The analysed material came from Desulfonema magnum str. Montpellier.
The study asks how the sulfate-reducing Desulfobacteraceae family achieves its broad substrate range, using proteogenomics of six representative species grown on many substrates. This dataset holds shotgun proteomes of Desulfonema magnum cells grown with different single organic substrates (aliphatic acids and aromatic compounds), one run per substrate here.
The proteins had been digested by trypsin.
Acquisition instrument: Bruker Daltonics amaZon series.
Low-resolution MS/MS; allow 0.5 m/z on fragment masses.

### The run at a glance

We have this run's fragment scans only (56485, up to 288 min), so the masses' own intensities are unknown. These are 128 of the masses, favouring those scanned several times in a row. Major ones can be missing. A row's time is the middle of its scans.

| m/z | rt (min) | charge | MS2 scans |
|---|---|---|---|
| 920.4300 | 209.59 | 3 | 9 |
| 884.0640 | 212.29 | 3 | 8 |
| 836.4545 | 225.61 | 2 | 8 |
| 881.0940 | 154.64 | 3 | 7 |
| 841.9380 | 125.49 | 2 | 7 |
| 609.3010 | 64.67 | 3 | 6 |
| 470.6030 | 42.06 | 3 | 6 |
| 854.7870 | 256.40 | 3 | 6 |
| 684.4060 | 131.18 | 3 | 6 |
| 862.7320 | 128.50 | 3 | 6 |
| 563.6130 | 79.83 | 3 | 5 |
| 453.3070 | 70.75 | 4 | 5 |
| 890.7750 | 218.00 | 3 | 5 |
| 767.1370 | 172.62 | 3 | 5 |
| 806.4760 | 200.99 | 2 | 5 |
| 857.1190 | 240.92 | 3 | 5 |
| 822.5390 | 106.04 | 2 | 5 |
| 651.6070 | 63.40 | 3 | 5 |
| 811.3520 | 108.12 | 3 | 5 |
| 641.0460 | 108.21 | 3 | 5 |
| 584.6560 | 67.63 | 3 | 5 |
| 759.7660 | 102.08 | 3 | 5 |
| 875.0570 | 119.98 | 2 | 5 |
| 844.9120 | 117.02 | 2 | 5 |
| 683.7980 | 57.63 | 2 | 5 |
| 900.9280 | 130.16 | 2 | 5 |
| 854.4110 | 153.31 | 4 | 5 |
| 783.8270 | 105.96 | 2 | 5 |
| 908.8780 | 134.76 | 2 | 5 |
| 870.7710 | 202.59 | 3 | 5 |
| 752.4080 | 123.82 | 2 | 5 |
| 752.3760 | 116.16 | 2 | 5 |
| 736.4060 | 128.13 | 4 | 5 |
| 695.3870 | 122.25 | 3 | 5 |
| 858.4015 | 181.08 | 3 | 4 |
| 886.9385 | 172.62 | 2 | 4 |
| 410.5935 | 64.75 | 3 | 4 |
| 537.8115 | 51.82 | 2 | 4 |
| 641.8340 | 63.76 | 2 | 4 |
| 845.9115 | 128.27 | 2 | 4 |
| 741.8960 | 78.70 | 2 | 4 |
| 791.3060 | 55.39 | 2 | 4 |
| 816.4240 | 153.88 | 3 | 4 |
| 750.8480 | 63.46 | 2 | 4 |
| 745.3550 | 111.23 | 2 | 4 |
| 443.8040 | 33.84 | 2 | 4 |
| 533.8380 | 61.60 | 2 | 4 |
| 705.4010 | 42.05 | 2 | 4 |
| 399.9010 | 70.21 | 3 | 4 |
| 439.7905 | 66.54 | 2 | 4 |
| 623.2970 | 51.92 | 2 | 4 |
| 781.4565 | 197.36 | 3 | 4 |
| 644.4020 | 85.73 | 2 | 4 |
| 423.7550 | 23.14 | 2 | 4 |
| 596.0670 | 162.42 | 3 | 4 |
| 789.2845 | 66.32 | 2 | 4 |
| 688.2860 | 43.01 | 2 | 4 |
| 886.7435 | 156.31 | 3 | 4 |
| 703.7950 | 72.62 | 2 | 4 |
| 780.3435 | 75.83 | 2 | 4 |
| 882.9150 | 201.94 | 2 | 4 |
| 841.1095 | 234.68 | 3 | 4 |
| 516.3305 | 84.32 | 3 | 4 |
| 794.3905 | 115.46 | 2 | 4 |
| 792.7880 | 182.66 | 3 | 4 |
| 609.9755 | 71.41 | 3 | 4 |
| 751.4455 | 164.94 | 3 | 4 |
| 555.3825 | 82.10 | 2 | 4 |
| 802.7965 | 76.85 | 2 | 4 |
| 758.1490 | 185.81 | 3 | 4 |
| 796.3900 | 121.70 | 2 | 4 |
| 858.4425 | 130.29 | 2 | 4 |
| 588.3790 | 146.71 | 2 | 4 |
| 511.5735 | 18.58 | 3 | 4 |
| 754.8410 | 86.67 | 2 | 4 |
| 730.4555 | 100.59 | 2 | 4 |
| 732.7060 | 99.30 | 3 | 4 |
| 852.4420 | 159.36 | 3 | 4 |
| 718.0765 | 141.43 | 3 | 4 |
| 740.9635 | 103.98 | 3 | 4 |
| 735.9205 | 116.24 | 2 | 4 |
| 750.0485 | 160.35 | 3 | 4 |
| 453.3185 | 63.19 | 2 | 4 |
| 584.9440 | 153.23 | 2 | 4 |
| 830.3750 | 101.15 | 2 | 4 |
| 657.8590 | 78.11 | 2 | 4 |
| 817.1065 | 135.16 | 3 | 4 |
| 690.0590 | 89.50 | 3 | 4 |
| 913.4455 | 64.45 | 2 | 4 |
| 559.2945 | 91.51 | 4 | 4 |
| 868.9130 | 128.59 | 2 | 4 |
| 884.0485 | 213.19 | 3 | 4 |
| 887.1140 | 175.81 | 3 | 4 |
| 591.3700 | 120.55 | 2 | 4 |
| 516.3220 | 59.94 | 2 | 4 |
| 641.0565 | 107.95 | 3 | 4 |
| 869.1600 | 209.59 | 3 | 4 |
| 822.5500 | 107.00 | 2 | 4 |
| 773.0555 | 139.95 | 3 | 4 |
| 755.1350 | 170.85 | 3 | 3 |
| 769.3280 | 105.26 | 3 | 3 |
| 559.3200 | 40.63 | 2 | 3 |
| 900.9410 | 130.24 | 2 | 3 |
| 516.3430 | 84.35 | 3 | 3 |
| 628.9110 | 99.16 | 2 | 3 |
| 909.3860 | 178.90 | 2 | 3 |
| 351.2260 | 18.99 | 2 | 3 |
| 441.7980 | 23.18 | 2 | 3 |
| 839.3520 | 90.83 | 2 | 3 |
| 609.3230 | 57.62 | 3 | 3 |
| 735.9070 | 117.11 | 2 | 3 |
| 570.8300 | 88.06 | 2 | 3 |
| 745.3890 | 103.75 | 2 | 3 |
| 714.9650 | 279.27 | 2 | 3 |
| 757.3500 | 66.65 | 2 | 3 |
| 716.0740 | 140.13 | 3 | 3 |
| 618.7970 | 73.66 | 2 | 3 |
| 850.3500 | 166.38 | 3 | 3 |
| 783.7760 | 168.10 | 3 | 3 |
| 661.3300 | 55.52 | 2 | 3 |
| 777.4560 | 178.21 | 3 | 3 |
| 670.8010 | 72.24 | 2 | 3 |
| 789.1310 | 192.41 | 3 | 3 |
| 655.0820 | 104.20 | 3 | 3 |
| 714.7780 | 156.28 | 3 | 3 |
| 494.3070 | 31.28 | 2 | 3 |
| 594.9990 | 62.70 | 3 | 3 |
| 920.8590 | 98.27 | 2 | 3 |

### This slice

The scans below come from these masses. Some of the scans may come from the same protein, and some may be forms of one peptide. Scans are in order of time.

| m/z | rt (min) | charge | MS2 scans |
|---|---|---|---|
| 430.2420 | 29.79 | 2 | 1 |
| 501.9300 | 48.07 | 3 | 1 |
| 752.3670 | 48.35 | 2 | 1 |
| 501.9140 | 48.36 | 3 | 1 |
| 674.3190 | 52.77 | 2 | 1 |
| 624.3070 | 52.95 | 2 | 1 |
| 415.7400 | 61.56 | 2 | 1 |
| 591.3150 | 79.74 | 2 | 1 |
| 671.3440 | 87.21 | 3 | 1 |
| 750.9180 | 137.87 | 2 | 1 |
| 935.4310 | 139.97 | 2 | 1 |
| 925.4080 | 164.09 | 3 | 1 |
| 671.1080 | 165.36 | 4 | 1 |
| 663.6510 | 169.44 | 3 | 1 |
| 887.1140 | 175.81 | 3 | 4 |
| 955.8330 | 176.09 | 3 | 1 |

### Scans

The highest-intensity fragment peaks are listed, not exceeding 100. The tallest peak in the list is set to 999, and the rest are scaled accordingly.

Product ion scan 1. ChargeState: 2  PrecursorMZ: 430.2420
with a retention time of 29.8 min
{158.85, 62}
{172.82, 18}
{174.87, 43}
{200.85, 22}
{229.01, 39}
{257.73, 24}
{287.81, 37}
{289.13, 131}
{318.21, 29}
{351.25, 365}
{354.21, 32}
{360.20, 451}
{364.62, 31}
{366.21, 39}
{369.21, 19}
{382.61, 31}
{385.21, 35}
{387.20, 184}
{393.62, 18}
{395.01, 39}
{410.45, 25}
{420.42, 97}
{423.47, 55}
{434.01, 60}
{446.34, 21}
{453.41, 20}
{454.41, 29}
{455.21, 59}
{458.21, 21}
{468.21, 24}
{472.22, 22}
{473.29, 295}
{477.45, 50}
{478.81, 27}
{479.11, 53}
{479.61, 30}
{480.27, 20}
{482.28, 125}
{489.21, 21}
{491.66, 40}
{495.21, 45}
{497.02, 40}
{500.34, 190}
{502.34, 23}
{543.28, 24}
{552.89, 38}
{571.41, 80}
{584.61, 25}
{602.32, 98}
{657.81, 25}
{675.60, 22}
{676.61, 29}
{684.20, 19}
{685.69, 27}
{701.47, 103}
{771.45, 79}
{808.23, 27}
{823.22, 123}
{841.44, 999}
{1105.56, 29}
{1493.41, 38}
ID: ASVELANR
Certainty: 0.99
Peak assignments: y2 289.13, y3 360.20, y4 473.29, y5 602.32, y6 701.47, y6^2 351.25, b4 387.20, b5 500.34, b6 571.41, y7-NH3 771.45, b4-H2O 369.21, b5-H2O 482.28, a6 543.28

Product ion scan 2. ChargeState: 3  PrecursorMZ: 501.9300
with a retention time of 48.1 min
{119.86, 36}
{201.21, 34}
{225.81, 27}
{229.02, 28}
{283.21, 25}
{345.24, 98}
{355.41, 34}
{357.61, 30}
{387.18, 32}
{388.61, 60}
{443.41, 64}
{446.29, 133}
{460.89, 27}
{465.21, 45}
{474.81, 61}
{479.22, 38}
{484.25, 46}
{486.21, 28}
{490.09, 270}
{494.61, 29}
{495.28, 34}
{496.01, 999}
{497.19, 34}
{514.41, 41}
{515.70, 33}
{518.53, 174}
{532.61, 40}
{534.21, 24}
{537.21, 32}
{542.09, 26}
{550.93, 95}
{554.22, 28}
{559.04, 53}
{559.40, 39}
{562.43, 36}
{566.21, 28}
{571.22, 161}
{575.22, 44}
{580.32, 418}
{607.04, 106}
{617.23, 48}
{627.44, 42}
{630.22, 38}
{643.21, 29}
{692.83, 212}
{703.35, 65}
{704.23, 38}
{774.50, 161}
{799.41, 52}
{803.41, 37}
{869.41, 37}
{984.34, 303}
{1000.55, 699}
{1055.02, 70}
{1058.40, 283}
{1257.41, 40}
ID: RLDELSSQETPKT
Certainty: 0.99
Peak assignments: y3 345.24, y4 446.29, y5 575.22, y6 703.35, b5 627.44, b6^2 357.61, b8^2 465.21, b9 1058.40, b10^2 580.32, b12^2 692.83, b10-H2O^2 571.22, a4 486.21, y6 iso1 704.23

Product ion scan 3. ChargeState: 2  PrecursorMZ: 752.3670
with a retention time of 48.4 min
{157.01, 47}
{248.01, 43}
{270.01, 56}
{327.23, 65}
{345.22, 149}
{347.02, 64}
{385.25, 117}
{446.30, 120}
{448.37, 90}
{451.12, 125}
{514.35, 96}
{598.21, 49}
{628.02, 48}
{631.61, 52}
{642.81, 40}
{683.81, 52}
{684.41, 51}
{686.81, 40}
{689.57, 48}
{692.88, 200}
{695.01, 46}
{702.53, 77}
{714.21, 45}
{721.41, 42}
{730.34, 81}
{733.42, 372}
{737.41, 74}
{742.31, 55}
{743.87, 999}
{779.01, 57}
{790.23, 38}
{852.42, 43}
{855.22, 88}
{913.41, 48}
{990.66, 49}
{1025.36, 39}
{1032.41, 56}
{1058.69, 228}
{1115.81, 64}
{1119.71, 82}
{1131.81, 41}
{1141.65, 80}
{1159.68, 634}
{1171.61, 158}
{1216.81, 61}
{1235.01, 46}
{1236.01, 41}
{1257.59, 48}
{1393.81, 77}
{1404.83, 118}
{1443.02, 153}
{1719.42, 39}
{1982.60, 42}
The same neutral mass as scan 2, in a different charge state and at about the same time. Shared peaks include that scan's b9, b12^2, y3 and y4.
ID: RLDELSSQETPKT
Certainty: 0.99
Peak assignments: y2 248.01, y3 345.22, y4 446.30, y9 990.66, y10 1119.71, b3 385.25, b4 514.35, b6 714.21, b9 1058.69, b10 1159.68, b12^2 692.88, y3-H2O 327.23, y11-H2O 1216.81, b10-H2O 1141.65, p-H2O^2 743.87

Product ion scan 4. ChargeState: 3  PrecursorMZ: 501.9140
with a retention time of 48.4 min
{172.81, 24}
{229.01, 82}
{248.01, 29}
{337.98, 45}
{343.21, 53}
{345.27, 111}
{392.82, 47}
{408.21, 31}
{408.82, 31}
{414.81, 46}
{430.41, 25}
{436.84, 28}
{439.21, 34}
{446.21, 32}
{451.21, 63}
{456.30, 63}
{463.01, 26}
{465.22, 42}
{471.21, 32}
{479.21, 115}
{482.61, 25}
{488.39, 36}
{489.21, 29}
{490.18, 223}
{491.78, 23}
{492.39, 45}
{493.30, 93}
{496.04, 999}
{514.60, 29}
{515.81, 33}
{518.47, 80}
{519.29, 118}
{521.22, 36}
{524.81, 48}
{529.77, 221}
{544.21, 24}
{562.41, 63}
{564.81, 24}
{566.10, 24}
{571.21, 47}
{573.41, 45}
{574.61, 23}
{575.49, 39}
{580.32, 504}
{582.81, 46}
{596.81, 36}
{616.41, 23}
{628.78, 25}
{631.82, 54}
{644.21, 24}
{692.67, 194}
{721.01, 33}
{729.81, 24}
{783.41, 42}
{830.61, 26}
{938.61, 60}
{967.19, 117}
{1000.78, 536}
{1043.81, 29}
The same neutral mass as scan 3, in a different charge state and at about the same time. Recurring here: that scan's b12^2, y3 and y4.
ID: RLDELSSQETPKT
Certainty: 0.95
Peak assignments: y3 345.27, y4 446.21, y8^2 439.21, b8^2 465.22, b9^2 529.77, b10^2 580.32, b11^2 628.78, b12^2 692.67

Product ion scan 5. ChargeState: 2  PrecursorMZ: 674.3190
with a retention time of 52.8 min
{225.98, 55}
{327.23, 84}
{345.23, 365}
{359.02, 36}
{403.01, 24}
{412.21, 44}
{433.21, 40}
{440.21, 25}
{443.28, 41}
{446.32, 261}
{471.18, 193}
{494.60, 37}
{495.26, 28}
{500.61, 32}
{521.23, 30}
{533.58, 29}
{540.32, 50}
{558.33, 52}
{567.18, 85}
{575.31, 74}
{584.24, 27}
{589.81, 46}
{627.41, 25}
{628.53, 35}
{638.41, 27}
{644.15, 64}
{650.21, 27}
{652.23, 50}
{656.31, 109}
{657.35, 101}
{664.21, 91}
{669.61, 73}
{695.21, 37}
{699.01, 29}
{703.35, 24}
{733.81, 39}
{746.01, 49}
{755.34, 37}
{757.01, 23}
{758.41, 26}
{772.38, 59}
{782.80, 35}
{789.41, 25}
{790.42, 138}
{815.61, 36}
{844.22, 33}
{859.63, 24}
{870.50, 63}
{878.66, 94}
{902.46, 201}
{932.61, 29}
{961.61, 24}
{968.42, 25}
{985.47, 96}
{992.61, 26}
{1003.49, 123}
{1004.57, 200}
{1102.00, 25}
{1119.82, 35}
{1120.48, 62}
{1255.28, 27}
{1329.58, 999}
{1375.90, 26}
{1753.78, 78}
Compared with scan 3, the neutral mass is about 156.10 Da lighter. Recurring here: scan 3's y3 and y4. Moved by the same mass: that scan's b9 to 902.46 (b8 here), b10 to 1003.49 (b9 here).
ID: LDELSSQETPKT
Certainty: 0.99
Peak assignments: y3 345.23, y4 446.32, y5 575.31, y6 703.35, y7 790.42, b4 471.18, b8 902.46, b9 1003.49, y3-H2O 327.23, y7-H2O 772.38, b5-H2O 540.32, b6-H2O 627.41, b7-H2O 755.34, b9-H2O 985.47, a4 443.28

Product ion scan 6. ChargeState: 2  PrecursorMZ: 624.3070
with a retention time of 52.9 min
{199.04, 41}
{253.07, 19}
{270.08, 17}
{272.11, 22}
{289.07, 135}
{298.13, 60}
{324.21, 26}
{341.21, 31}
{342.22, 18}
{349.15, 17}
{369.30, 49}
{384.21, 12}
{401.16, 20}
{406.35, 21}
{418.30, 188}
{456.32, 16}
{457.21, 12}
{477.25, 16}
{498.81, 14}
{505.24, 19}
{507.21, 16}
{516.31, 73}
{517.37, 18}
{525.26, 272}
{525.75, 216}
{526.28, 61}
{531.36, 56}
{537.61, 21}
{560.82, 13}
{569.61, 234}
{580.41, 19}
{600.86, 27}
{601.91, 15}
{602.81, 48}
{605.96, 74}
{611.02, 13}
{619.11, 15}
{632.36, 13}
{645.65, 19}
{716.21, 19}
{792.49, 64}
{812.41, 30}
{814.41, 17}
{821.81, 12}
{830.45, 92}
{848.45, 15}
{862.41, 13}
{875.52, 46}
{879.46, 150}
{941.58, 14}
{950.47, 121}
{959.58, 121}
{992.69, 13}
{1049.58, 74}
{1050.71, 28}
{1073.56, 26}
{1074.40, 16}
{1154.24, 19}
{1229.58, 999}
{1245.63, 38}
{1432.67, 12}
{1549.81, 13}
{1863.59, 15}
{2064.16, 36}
ID: VVVASC(+57.02)TLENR
Certainty: 0.99
Peak assignments: y2 289.07, y3 418.30, y4 531.36, y6 792.49, y7 879.46, y8 950.47, y9 1049.58, y9^2 525.26, b3 298.13, b4 369.30, b5 456.32, b8 830.45, b9 959.58, b10 1073.56, y2-NH3 272.11, y3-NH3 401.16, y9-H2O^2 516.31, b8-H2O 812.41, b9-H2O 941.58, a4 341.21, y9 iso1 1050.71, b10 iso1 1074.40

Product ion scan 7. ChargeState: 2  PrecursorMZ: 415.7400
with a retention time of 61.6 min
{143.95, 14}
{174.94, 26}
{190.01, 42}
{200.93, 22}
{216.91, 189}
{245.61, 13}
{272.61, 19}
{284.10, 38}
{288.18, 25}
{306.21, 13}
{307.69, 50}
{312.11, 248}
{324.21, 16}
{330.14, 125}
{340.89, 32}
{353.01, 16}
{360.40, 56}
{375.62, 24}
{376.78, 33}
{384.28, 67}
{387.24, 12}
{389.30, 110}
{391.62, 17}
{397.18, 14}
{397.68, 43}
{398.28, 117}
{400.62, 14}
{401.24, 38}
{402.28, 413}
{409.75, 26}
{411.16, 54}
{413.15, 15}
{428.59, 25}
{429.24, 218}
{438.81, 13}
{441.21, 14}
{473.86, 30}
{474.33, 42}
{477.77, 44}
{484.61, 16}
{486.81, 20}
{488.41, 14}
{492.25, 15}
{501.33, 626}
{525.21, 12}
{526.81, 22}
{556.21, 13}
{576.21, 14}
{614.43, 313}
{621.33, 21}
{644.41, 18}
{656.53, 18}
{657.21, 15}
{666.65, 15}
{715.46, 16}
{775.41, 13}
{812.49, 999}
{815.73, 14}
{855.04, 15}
ID: DTLVNIR
Certainty: 0.99
Peak assignments: y2 288.18, y3 402.28, y4 501.33, y5 614.43, y5^2 307.69, b2 216.91, b3 330.14, b4 429.24, y3-H2O 384.28, b3-H2O 312.11, b4-H2O 411.16, a4 401.24

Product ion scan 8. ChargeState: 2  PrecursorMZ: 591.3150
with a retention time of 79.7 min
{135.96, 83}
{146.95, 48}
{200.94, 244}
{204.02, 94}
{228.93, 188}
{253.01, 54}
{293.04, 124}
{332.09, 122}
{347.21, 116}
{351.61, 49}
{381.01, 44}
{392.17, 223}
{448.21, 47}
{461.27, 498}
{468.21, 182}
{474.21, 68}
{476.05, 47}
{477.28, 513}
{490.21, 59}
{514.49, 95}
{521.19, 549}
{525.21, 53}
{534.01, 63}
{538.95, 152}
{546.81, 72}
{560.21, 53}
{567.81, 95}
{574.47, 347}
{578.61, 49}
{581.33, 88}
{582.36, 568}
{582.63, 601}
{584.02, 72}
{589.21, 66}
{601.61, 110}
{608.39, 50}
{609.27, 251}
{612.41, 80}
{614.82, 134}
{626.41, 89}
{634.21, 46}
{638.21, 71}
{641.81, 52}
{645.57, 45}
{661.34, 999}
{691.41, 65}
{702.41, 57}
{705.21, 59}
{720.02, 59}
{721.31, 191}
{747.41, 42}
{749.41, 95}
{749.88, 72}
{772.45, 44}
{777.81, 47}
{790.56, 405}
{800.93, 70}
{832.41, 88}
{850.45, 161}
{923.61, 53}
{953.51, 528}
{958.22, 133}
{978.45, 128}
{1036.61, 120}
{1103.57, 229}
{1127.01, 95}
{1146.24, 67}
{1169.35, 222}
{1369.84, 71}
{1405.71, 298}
ID: DIYESRTLGK
Certainty: 0.99
Peak assignments: y2 204.02, y5 574.47, y6 661.34, y7 790.56, y8 953.51, y8^2 477.28, y9^2 534.01, b3 392.17, b4 521.19, b5 608.39, b8 978.45, y7-H2O 772.45, y8-H2O^2 468.21, b6-NH3 747.41, p-H2O^2 582.63, imm Y 135.96

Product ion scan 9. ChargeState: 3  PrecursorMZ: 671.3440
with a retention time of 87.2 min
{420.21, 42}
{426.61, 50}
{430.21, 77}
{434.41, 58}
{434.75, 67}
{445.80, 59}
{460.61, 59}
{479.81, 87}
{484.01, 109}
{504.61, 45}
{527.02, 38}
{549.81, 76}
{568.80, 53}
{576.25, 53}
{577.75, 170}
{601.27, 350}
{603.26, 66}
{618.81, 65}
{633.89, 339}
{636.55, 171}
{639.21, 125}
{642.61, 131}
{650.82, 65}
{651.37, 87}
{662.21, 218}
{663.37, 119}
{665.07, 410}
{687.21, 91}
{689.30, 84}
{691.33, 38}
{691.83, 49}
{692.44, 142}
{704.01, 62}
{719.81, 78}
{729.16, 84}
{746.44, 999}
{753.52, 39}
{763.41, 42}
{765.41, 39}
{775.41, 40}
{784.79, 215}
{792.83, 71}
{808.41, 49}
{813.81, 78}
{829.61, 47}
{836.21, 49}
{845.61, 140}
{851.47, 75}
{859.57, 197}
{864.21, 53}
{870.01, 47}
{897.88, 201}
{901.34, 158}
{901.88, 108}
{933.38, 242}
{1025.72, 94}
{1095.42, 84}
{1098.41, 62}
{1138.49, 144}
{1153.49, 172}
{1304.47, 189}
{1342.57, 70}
ID: KVAEQIGAEQVLGDENIAK
Certainty: 0.98
Peak assignments: y6 689.30, y7 746.44, y8 859.57, y9^2 479.81, y14^2 729.16, b11 1153.49, b11^2 577.75, b12^2 633.89, b15^2 784.79, b17^2 897.88, b6-H2O 651.37, b18^2 or y18-H2O^2 933.38

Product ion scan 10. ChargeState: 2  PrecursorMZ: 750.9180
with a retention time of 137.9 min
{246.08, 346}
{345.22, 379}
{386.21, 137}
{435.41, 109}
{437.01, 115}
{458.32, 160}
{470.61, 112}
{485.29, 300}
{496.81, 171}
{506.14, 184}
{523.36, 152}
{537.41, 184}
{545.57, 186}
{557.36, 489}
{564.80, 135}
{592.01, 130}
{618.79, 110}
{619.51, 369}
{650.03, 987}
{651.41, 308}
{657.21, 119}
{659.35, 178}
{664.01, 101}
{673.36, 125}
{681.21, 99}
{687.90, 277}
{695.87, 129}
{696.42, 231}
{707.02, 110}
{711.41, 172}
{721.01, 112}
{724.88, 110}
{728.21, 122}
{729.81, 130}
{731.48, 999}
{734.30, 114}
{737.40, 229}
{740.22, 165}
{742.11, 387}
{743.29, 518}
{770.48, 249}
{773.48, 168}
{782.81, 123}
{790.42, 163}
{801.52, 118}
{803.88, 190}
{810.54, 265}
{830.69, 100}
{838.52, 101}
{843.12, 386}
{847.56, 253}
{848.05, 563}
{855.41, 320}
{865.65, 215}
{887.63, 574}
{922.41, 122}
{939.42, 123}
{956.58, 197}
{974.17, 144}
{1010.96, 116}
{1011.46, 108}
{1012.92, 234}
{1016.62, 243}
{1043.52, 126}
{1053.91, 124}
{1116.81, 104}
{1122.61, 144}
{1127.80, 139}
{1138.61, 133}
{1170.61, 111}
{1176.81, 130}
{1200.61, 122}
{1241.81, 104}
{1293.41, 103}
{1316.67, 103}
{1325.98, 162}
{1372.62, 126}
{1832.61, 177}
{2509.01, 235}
ID: AISNVEGVWSLVAR
Certainty: 0.99
Peak assignments: y2 246.08, y3 345.22, y4 458.32, y5 545.57, y6 731.48, y7 830.69, y8 887.63, y9 1016.62, y12 1316.67, b4 386.21, b5 485.29, b8 770.48, b9 956.58, b10 1043.52, y8-H2O^2 435.41, y12-H2O^2 650.03, b9-NH3 939.42, b11-H2O 1138.61, p-H2O^2 742.11

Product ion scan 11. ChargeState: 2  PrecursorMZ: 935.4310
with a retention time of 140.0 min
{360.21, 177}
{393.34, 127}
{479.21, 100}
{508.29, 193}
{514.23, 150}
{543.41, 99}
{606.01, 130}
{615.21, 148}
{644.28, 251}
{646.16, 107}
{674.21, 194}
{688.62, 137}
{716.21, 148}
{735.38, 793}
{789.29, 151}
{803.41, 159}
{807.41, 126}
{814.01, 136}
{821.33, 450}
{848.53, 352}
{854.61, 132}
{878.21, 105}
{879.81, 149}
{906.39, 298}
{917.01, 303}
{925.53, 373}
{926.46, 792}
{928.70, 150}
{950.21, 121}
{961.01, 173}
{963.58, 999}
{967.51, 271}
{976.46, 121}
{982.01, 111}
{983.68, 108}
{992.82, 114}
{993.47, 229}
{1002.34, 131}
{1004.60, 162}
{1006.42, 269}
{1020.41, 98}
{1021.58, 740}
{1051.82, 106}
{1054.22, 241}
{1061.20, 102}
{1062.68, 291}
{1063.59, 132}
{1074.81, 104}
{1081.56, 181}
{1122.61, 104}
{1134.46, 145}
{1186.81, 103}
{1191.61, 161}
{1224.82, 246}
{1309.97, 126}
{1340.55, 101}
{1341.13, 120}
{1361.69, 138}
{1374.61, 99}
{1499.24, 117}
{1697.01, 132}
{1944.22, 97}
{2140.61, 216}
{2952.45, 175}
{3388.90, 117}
ID: LDGQDDYVDLGGIDFAR as its M+1 isotope
Certainty: 0.99
Peak assignments: y3 393.34, y4 508.29, y7 735.38, y8 848.53, y9 963.58, y10 1062.68, y12 1340.55, y15^2 821.33, b6 644.28, b7 807.41, b8 906.39, b9 1021.58, b10 1134.46, b11 1191.61, b13 1361.69, b7-H2O 789.29, a9 993.47, p-H2O^2 925.53, y10 iso1 1063.59

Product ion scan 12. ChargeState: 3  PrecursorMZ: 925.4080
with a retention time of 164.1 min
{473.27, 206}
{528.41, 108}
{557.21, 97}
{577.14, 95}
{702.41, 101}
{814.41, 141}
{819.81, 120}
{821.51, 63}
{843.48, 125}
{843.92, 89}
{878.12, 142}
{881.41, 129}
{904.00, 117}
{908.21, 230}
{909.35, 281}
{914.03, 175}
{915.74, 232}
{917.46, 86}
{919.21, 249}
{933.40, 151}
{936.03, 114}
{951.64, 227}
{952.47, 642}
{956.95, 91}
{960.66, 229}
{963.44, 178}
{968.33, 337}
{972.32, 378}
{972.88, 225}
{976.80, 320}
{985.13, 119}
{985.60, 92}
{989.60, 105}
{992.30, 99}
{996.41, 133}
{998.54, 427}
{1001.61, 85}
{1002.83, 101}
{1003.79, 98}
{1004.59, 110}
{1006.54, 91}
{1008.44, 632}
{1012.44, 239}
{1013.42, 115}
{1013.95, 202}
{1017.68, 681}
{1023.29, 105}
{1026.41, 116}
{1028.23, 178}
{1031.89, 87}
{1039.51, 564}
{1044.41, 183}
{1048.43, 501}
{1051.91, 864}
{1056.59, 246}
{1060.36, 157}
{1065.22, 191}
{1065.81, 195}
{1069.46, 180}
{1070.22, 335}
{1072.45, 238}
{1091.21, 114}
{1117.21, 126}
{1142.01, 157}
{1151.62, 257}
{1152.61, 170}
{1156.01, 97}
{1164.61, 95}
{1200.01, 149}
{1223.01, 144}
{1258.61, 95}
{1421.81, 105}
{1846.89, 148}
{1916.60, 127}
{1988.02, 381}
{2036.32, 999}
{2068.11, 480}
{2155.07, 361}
ID: GMHFNTVSDIDQFEPFSAMFPDNK
Certainty: 0.99
Peak assignments: y8 909.35, y9 1056.59, y17 1988.02, y18^2 1044.41, b9 989.60, b16^2 933.40, b17^2 976.80, b18^2 1012.44, b19 2155.07, b21^2 1200.01, y9-NH3 1039.51, y17-H2O^2 985.60, y4 or b4 473.27, b20^2 or y20^2 1151.62

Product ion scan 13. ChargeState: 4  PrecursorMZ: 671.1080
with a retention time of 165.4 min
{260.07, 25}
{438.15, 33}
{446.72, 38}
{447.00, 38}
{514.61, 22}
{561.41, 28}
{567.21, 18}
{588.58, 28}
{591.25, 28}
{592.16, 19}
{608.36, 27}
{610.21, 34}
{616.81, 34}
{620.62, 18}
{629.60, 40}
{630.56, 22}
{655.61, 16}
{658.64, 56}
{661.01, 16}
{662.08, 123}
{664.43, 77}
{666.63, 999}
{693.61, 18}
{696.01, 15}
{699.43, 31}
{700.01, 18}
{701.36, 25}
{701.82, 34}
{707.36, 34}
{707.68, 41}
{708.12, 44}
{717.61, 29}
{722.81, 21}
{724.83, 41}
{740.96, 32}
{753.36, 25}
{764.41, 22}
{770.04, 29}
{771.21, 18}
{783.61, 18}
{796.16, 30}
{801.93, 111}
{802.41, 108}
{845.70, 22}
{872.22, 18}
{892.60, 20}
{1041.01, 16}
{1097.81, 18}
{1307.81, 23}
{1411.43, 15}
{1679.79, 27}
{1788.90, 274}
ID: AKHETPLLSQLETGPWPSFVSDIK as its M+1 isotope
Certainty: 0.98
Peak assignments: y2 260.07, y5 561.41, y8 892.60, y8^2 447.00, y10^2 588.58, y11^2 616.81, b5 567.21, b6 664.43, b11^2 610.21, b13^2 724.83, b14^2 753.36, b15^2 801.93, b16 1788.90, b23^3 845.70, p-H2O^4 666.63

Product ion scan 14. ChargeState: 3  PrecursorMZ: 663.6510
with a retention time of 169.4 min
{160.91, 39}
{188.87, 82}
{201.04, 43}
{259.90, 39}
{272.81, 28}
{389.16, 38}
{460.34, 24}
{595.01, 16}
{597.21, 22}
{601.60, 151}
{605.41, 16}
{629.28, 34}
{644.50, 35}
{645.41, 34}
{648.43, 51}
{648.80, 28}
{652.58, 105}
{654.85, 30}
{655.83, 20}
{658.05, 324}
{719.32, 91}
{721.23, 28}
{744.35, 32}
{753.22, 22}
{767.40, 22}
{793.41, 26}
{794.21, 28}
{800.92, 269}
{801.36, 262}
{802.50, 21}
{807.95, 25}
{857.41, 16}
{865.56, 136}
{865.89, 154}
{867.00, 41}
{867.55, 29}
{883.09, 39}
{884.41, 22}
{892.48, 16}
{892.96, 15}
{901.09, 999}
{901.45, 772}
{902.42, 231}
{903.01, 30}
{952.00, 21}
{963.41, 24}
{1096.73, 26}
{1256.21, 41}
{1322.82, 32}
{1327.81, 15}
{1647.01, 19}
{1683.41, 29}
ID: GMAEYDLIADIWVDHLK
Certainty: 0.99
Peak assignments: y11 1322.82, y12^2 719.32, y13^2 800.92, y15^2 901.09, b2 188.87, b4 389.16, y11-H2O^2 652.58, a2 160.91, y14^2 or b15^2 865.56

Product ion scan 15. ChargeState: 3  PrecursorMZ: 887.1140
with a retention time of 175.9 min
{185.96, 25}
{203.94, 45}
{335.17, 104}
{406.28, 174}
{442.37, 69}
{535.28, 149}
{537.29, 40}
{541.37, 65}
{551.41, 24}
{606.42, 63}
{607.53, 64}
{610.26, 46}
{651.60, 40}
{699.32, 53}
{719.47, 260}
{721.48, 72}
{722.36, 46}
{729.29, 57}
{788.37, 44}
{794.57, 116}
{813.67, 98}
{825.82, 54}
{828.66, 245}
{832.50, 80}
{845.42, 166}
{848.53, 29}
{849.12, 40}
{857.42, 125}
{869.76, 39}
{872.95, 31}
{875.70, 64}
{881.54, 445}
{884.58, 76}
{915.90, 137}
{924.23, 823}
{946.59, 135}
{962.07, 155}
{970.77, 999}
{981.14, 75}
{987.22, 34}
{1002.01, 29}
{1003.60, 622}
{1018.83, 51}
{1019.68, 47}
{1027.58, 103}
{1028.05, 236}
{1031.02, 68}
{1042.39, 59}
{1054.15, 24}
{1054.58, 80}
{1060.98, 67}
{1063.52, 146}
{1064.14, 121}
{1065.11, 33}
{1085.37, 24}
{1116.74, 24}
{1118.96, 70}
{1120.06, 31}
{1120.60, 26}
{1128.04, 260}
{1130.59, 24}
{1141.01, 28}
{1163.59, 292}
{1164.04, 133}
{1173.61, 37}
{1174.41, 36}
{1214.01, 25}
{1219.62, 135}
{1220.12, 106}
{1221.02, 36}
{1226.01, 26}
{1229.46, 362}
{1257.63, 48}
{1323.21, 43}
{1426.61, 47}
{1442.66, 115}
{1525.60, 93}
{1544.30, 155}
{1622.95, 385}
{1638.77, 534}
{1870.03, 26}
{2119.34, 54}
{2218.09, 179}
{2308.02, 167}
ID: EIAQVGTISANNDETIGNIIAEAMGK
Certainty: 0.99
Peak assignments: y3 335.17, y4 406.28, y5 535.28, y6 606.42, y7 719.47, y8 832.50, y9 946.59, y10 1003.60, y11 1116.74, y15^2 788.37, y16^2 845.42, y18^2 924.23, y19^2 981.14, y22 2218.09, y23^2 1173.61, b4 442.37, b5 541.37, b7 699.32, b14 1442.66, b17^2 857.42, b20^2 1027.58, b21^2 1063.52, b22^2 1128.04, b8-H2O 794.57, b16-H2O 1638.77, b17-H2O^2 848.53, b19-H2O^2 962.07, b20-H2O^2 1018.83, b21-H2O^2 1054.15, b24-H2O^2 1219.62, y18-H2O^2 or y18-NH3^2 915.90, b19^2 or b10 970.77

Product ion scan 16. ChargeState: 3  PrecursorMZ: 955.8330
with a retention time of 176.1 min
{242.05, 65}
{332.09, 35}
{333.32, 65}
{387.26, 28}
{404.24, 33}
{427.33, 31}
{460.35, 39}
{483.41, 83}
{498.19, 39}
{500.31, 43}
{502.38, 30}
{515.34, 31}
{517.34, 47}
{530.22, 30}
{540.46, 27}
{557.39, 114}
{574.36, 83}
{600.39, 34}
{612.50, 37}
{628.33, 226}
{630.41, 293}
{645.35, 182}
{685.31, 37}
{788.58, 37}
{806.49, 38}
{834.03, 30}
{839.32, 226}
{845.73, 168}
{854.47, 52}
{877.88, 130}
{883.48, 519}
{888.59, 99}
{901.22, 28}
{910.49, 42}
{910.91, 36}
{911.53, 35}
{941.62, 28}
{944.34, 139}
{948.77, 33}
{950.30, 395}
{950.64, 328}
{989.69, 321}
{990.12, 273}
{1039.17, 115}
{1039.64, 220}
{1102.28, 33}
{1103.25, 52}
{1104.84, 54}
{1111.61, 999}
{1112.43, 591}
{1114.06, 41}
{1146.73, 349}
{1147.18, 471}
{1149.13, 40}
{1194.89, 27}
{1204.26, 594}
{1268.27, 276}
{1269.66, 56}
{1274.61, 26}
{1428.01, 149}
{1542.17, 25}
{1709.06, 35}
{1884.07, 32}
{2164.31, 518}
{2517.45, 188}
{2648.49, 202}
ID: FALQNAGSVASLMLTTEAMIADKPEEK
Certainty: 0.90
Peak assignments: y4 502.38, y5 630.41, y14^2 788.58, y16^2 910.49, y18^2 989.69, y19^2 1039.17, y20 2164.31, y22^2 1146.73, y25^3 883.48, b3 332.09, b4 460.35, b5 574.36, b6 645.35, b9 888.59, y3-H2O 387.26, y5-H2O 612.50, y21-H2O^2 1102.28, y23-H2O^2 1194.89, b5-NH3 557.39, b6-NH3 628.33, b7-NH3 685.31, b10-H2O 941.62, y24^3 or y15-NH3^2 845.73, p-H2O^3 950.30

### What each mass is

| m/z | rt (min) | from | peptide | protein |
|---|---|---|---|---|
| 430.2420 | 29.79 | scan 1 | ASVELANR | 4Fe-4S dicluster domain-containing protein (A0A975GP77) |
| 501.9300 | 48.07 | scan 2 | RLDELSSQETPKT | DUF5320 (A0A975BXC7) |
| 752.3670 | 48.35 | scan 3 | RLDELSSQETPKT | DUF5320 (A0A975BXC7) |
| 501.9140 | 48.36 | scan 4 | RLDELSSQETPKT | DUF5320 (A0A975BXC7) |
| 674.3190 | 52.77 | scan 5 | LDELSSQETPKT | DUF5320 (A0A975BXC7) |
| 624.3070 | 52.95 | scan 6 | VVVASC(+57.02)TLENR | 4Fe-4S dicluster domain-containing protein (A0A975GP77) |
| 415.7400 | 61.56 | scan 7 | DTLVNIR | FMN-binding protein (A0A975GQ59) |
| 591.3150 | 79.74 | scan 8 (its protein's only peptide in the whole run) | DIYESRTLGK | Uncharacterized protein (A0A975BUR1) (rests on one peptide) |
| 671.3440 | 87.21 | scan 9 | KVAEQIGAEQVLGDENIAK | lysC |
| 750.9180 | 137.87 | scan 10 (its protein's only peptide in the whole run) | AISNVEGVWSLVAR | Phospholipase domain-containing protein (A0A975GLT6) (rests on one peptide) |
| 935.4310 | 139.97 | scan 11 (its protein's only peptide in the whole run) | LDGQDDYVDLGGIDFAR as its M+1 isotope | Concanavalin A-like lectin/glucanases domain-containing protein (A0A975GPV4) (rests on one peptide) |
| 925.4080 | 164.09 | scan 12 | GMHFNTVSDIDQFEPFSAMFPDNK | FMN-binding protein (A0A975GQ59) |
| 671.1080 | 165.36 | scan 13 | AKHETPLLSQLETGPWPSFVSDIK as its M+1 isotope | dsrA |
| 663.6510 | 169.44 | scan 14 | GMAEYDLIADIWVDHLK | Anaerobic cobalt chelatase (A0A975BN45) |
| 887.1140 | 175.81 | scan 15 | EIAQVGTISANNDETIGNIIAEAMGK | groL |
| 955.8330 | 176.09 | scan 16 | FALQNAGSVASLMLTTEAMIADKPEEK | groL |

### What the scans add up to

- Scans 1 and 6: 2 peptides of 4Fe-4S dicluster domain-containing protein (dnm_036620, A0A975GP77). These scans cover residues 313-320 and 462-472 of its 953 residues.
- Scans 2, 3, 4 and 5: 2 peptides of DUF5320 (dnm_096480, A0A975BXC7). These scans cover residues 132-144 of its 144 residues.
- Scans 7 and 12: 2 peptides of FMN-binding protein (dnm_057680, A0A975GQ59). These scans cover residues 55-61 and 170-193 of its 202 residues.
- Scans 15 and 16: 2 peptides of Chaperonin GroEL (groL, A0A975BVW0). These scans cover residues 142-167 and 500-526 of its 548 residues.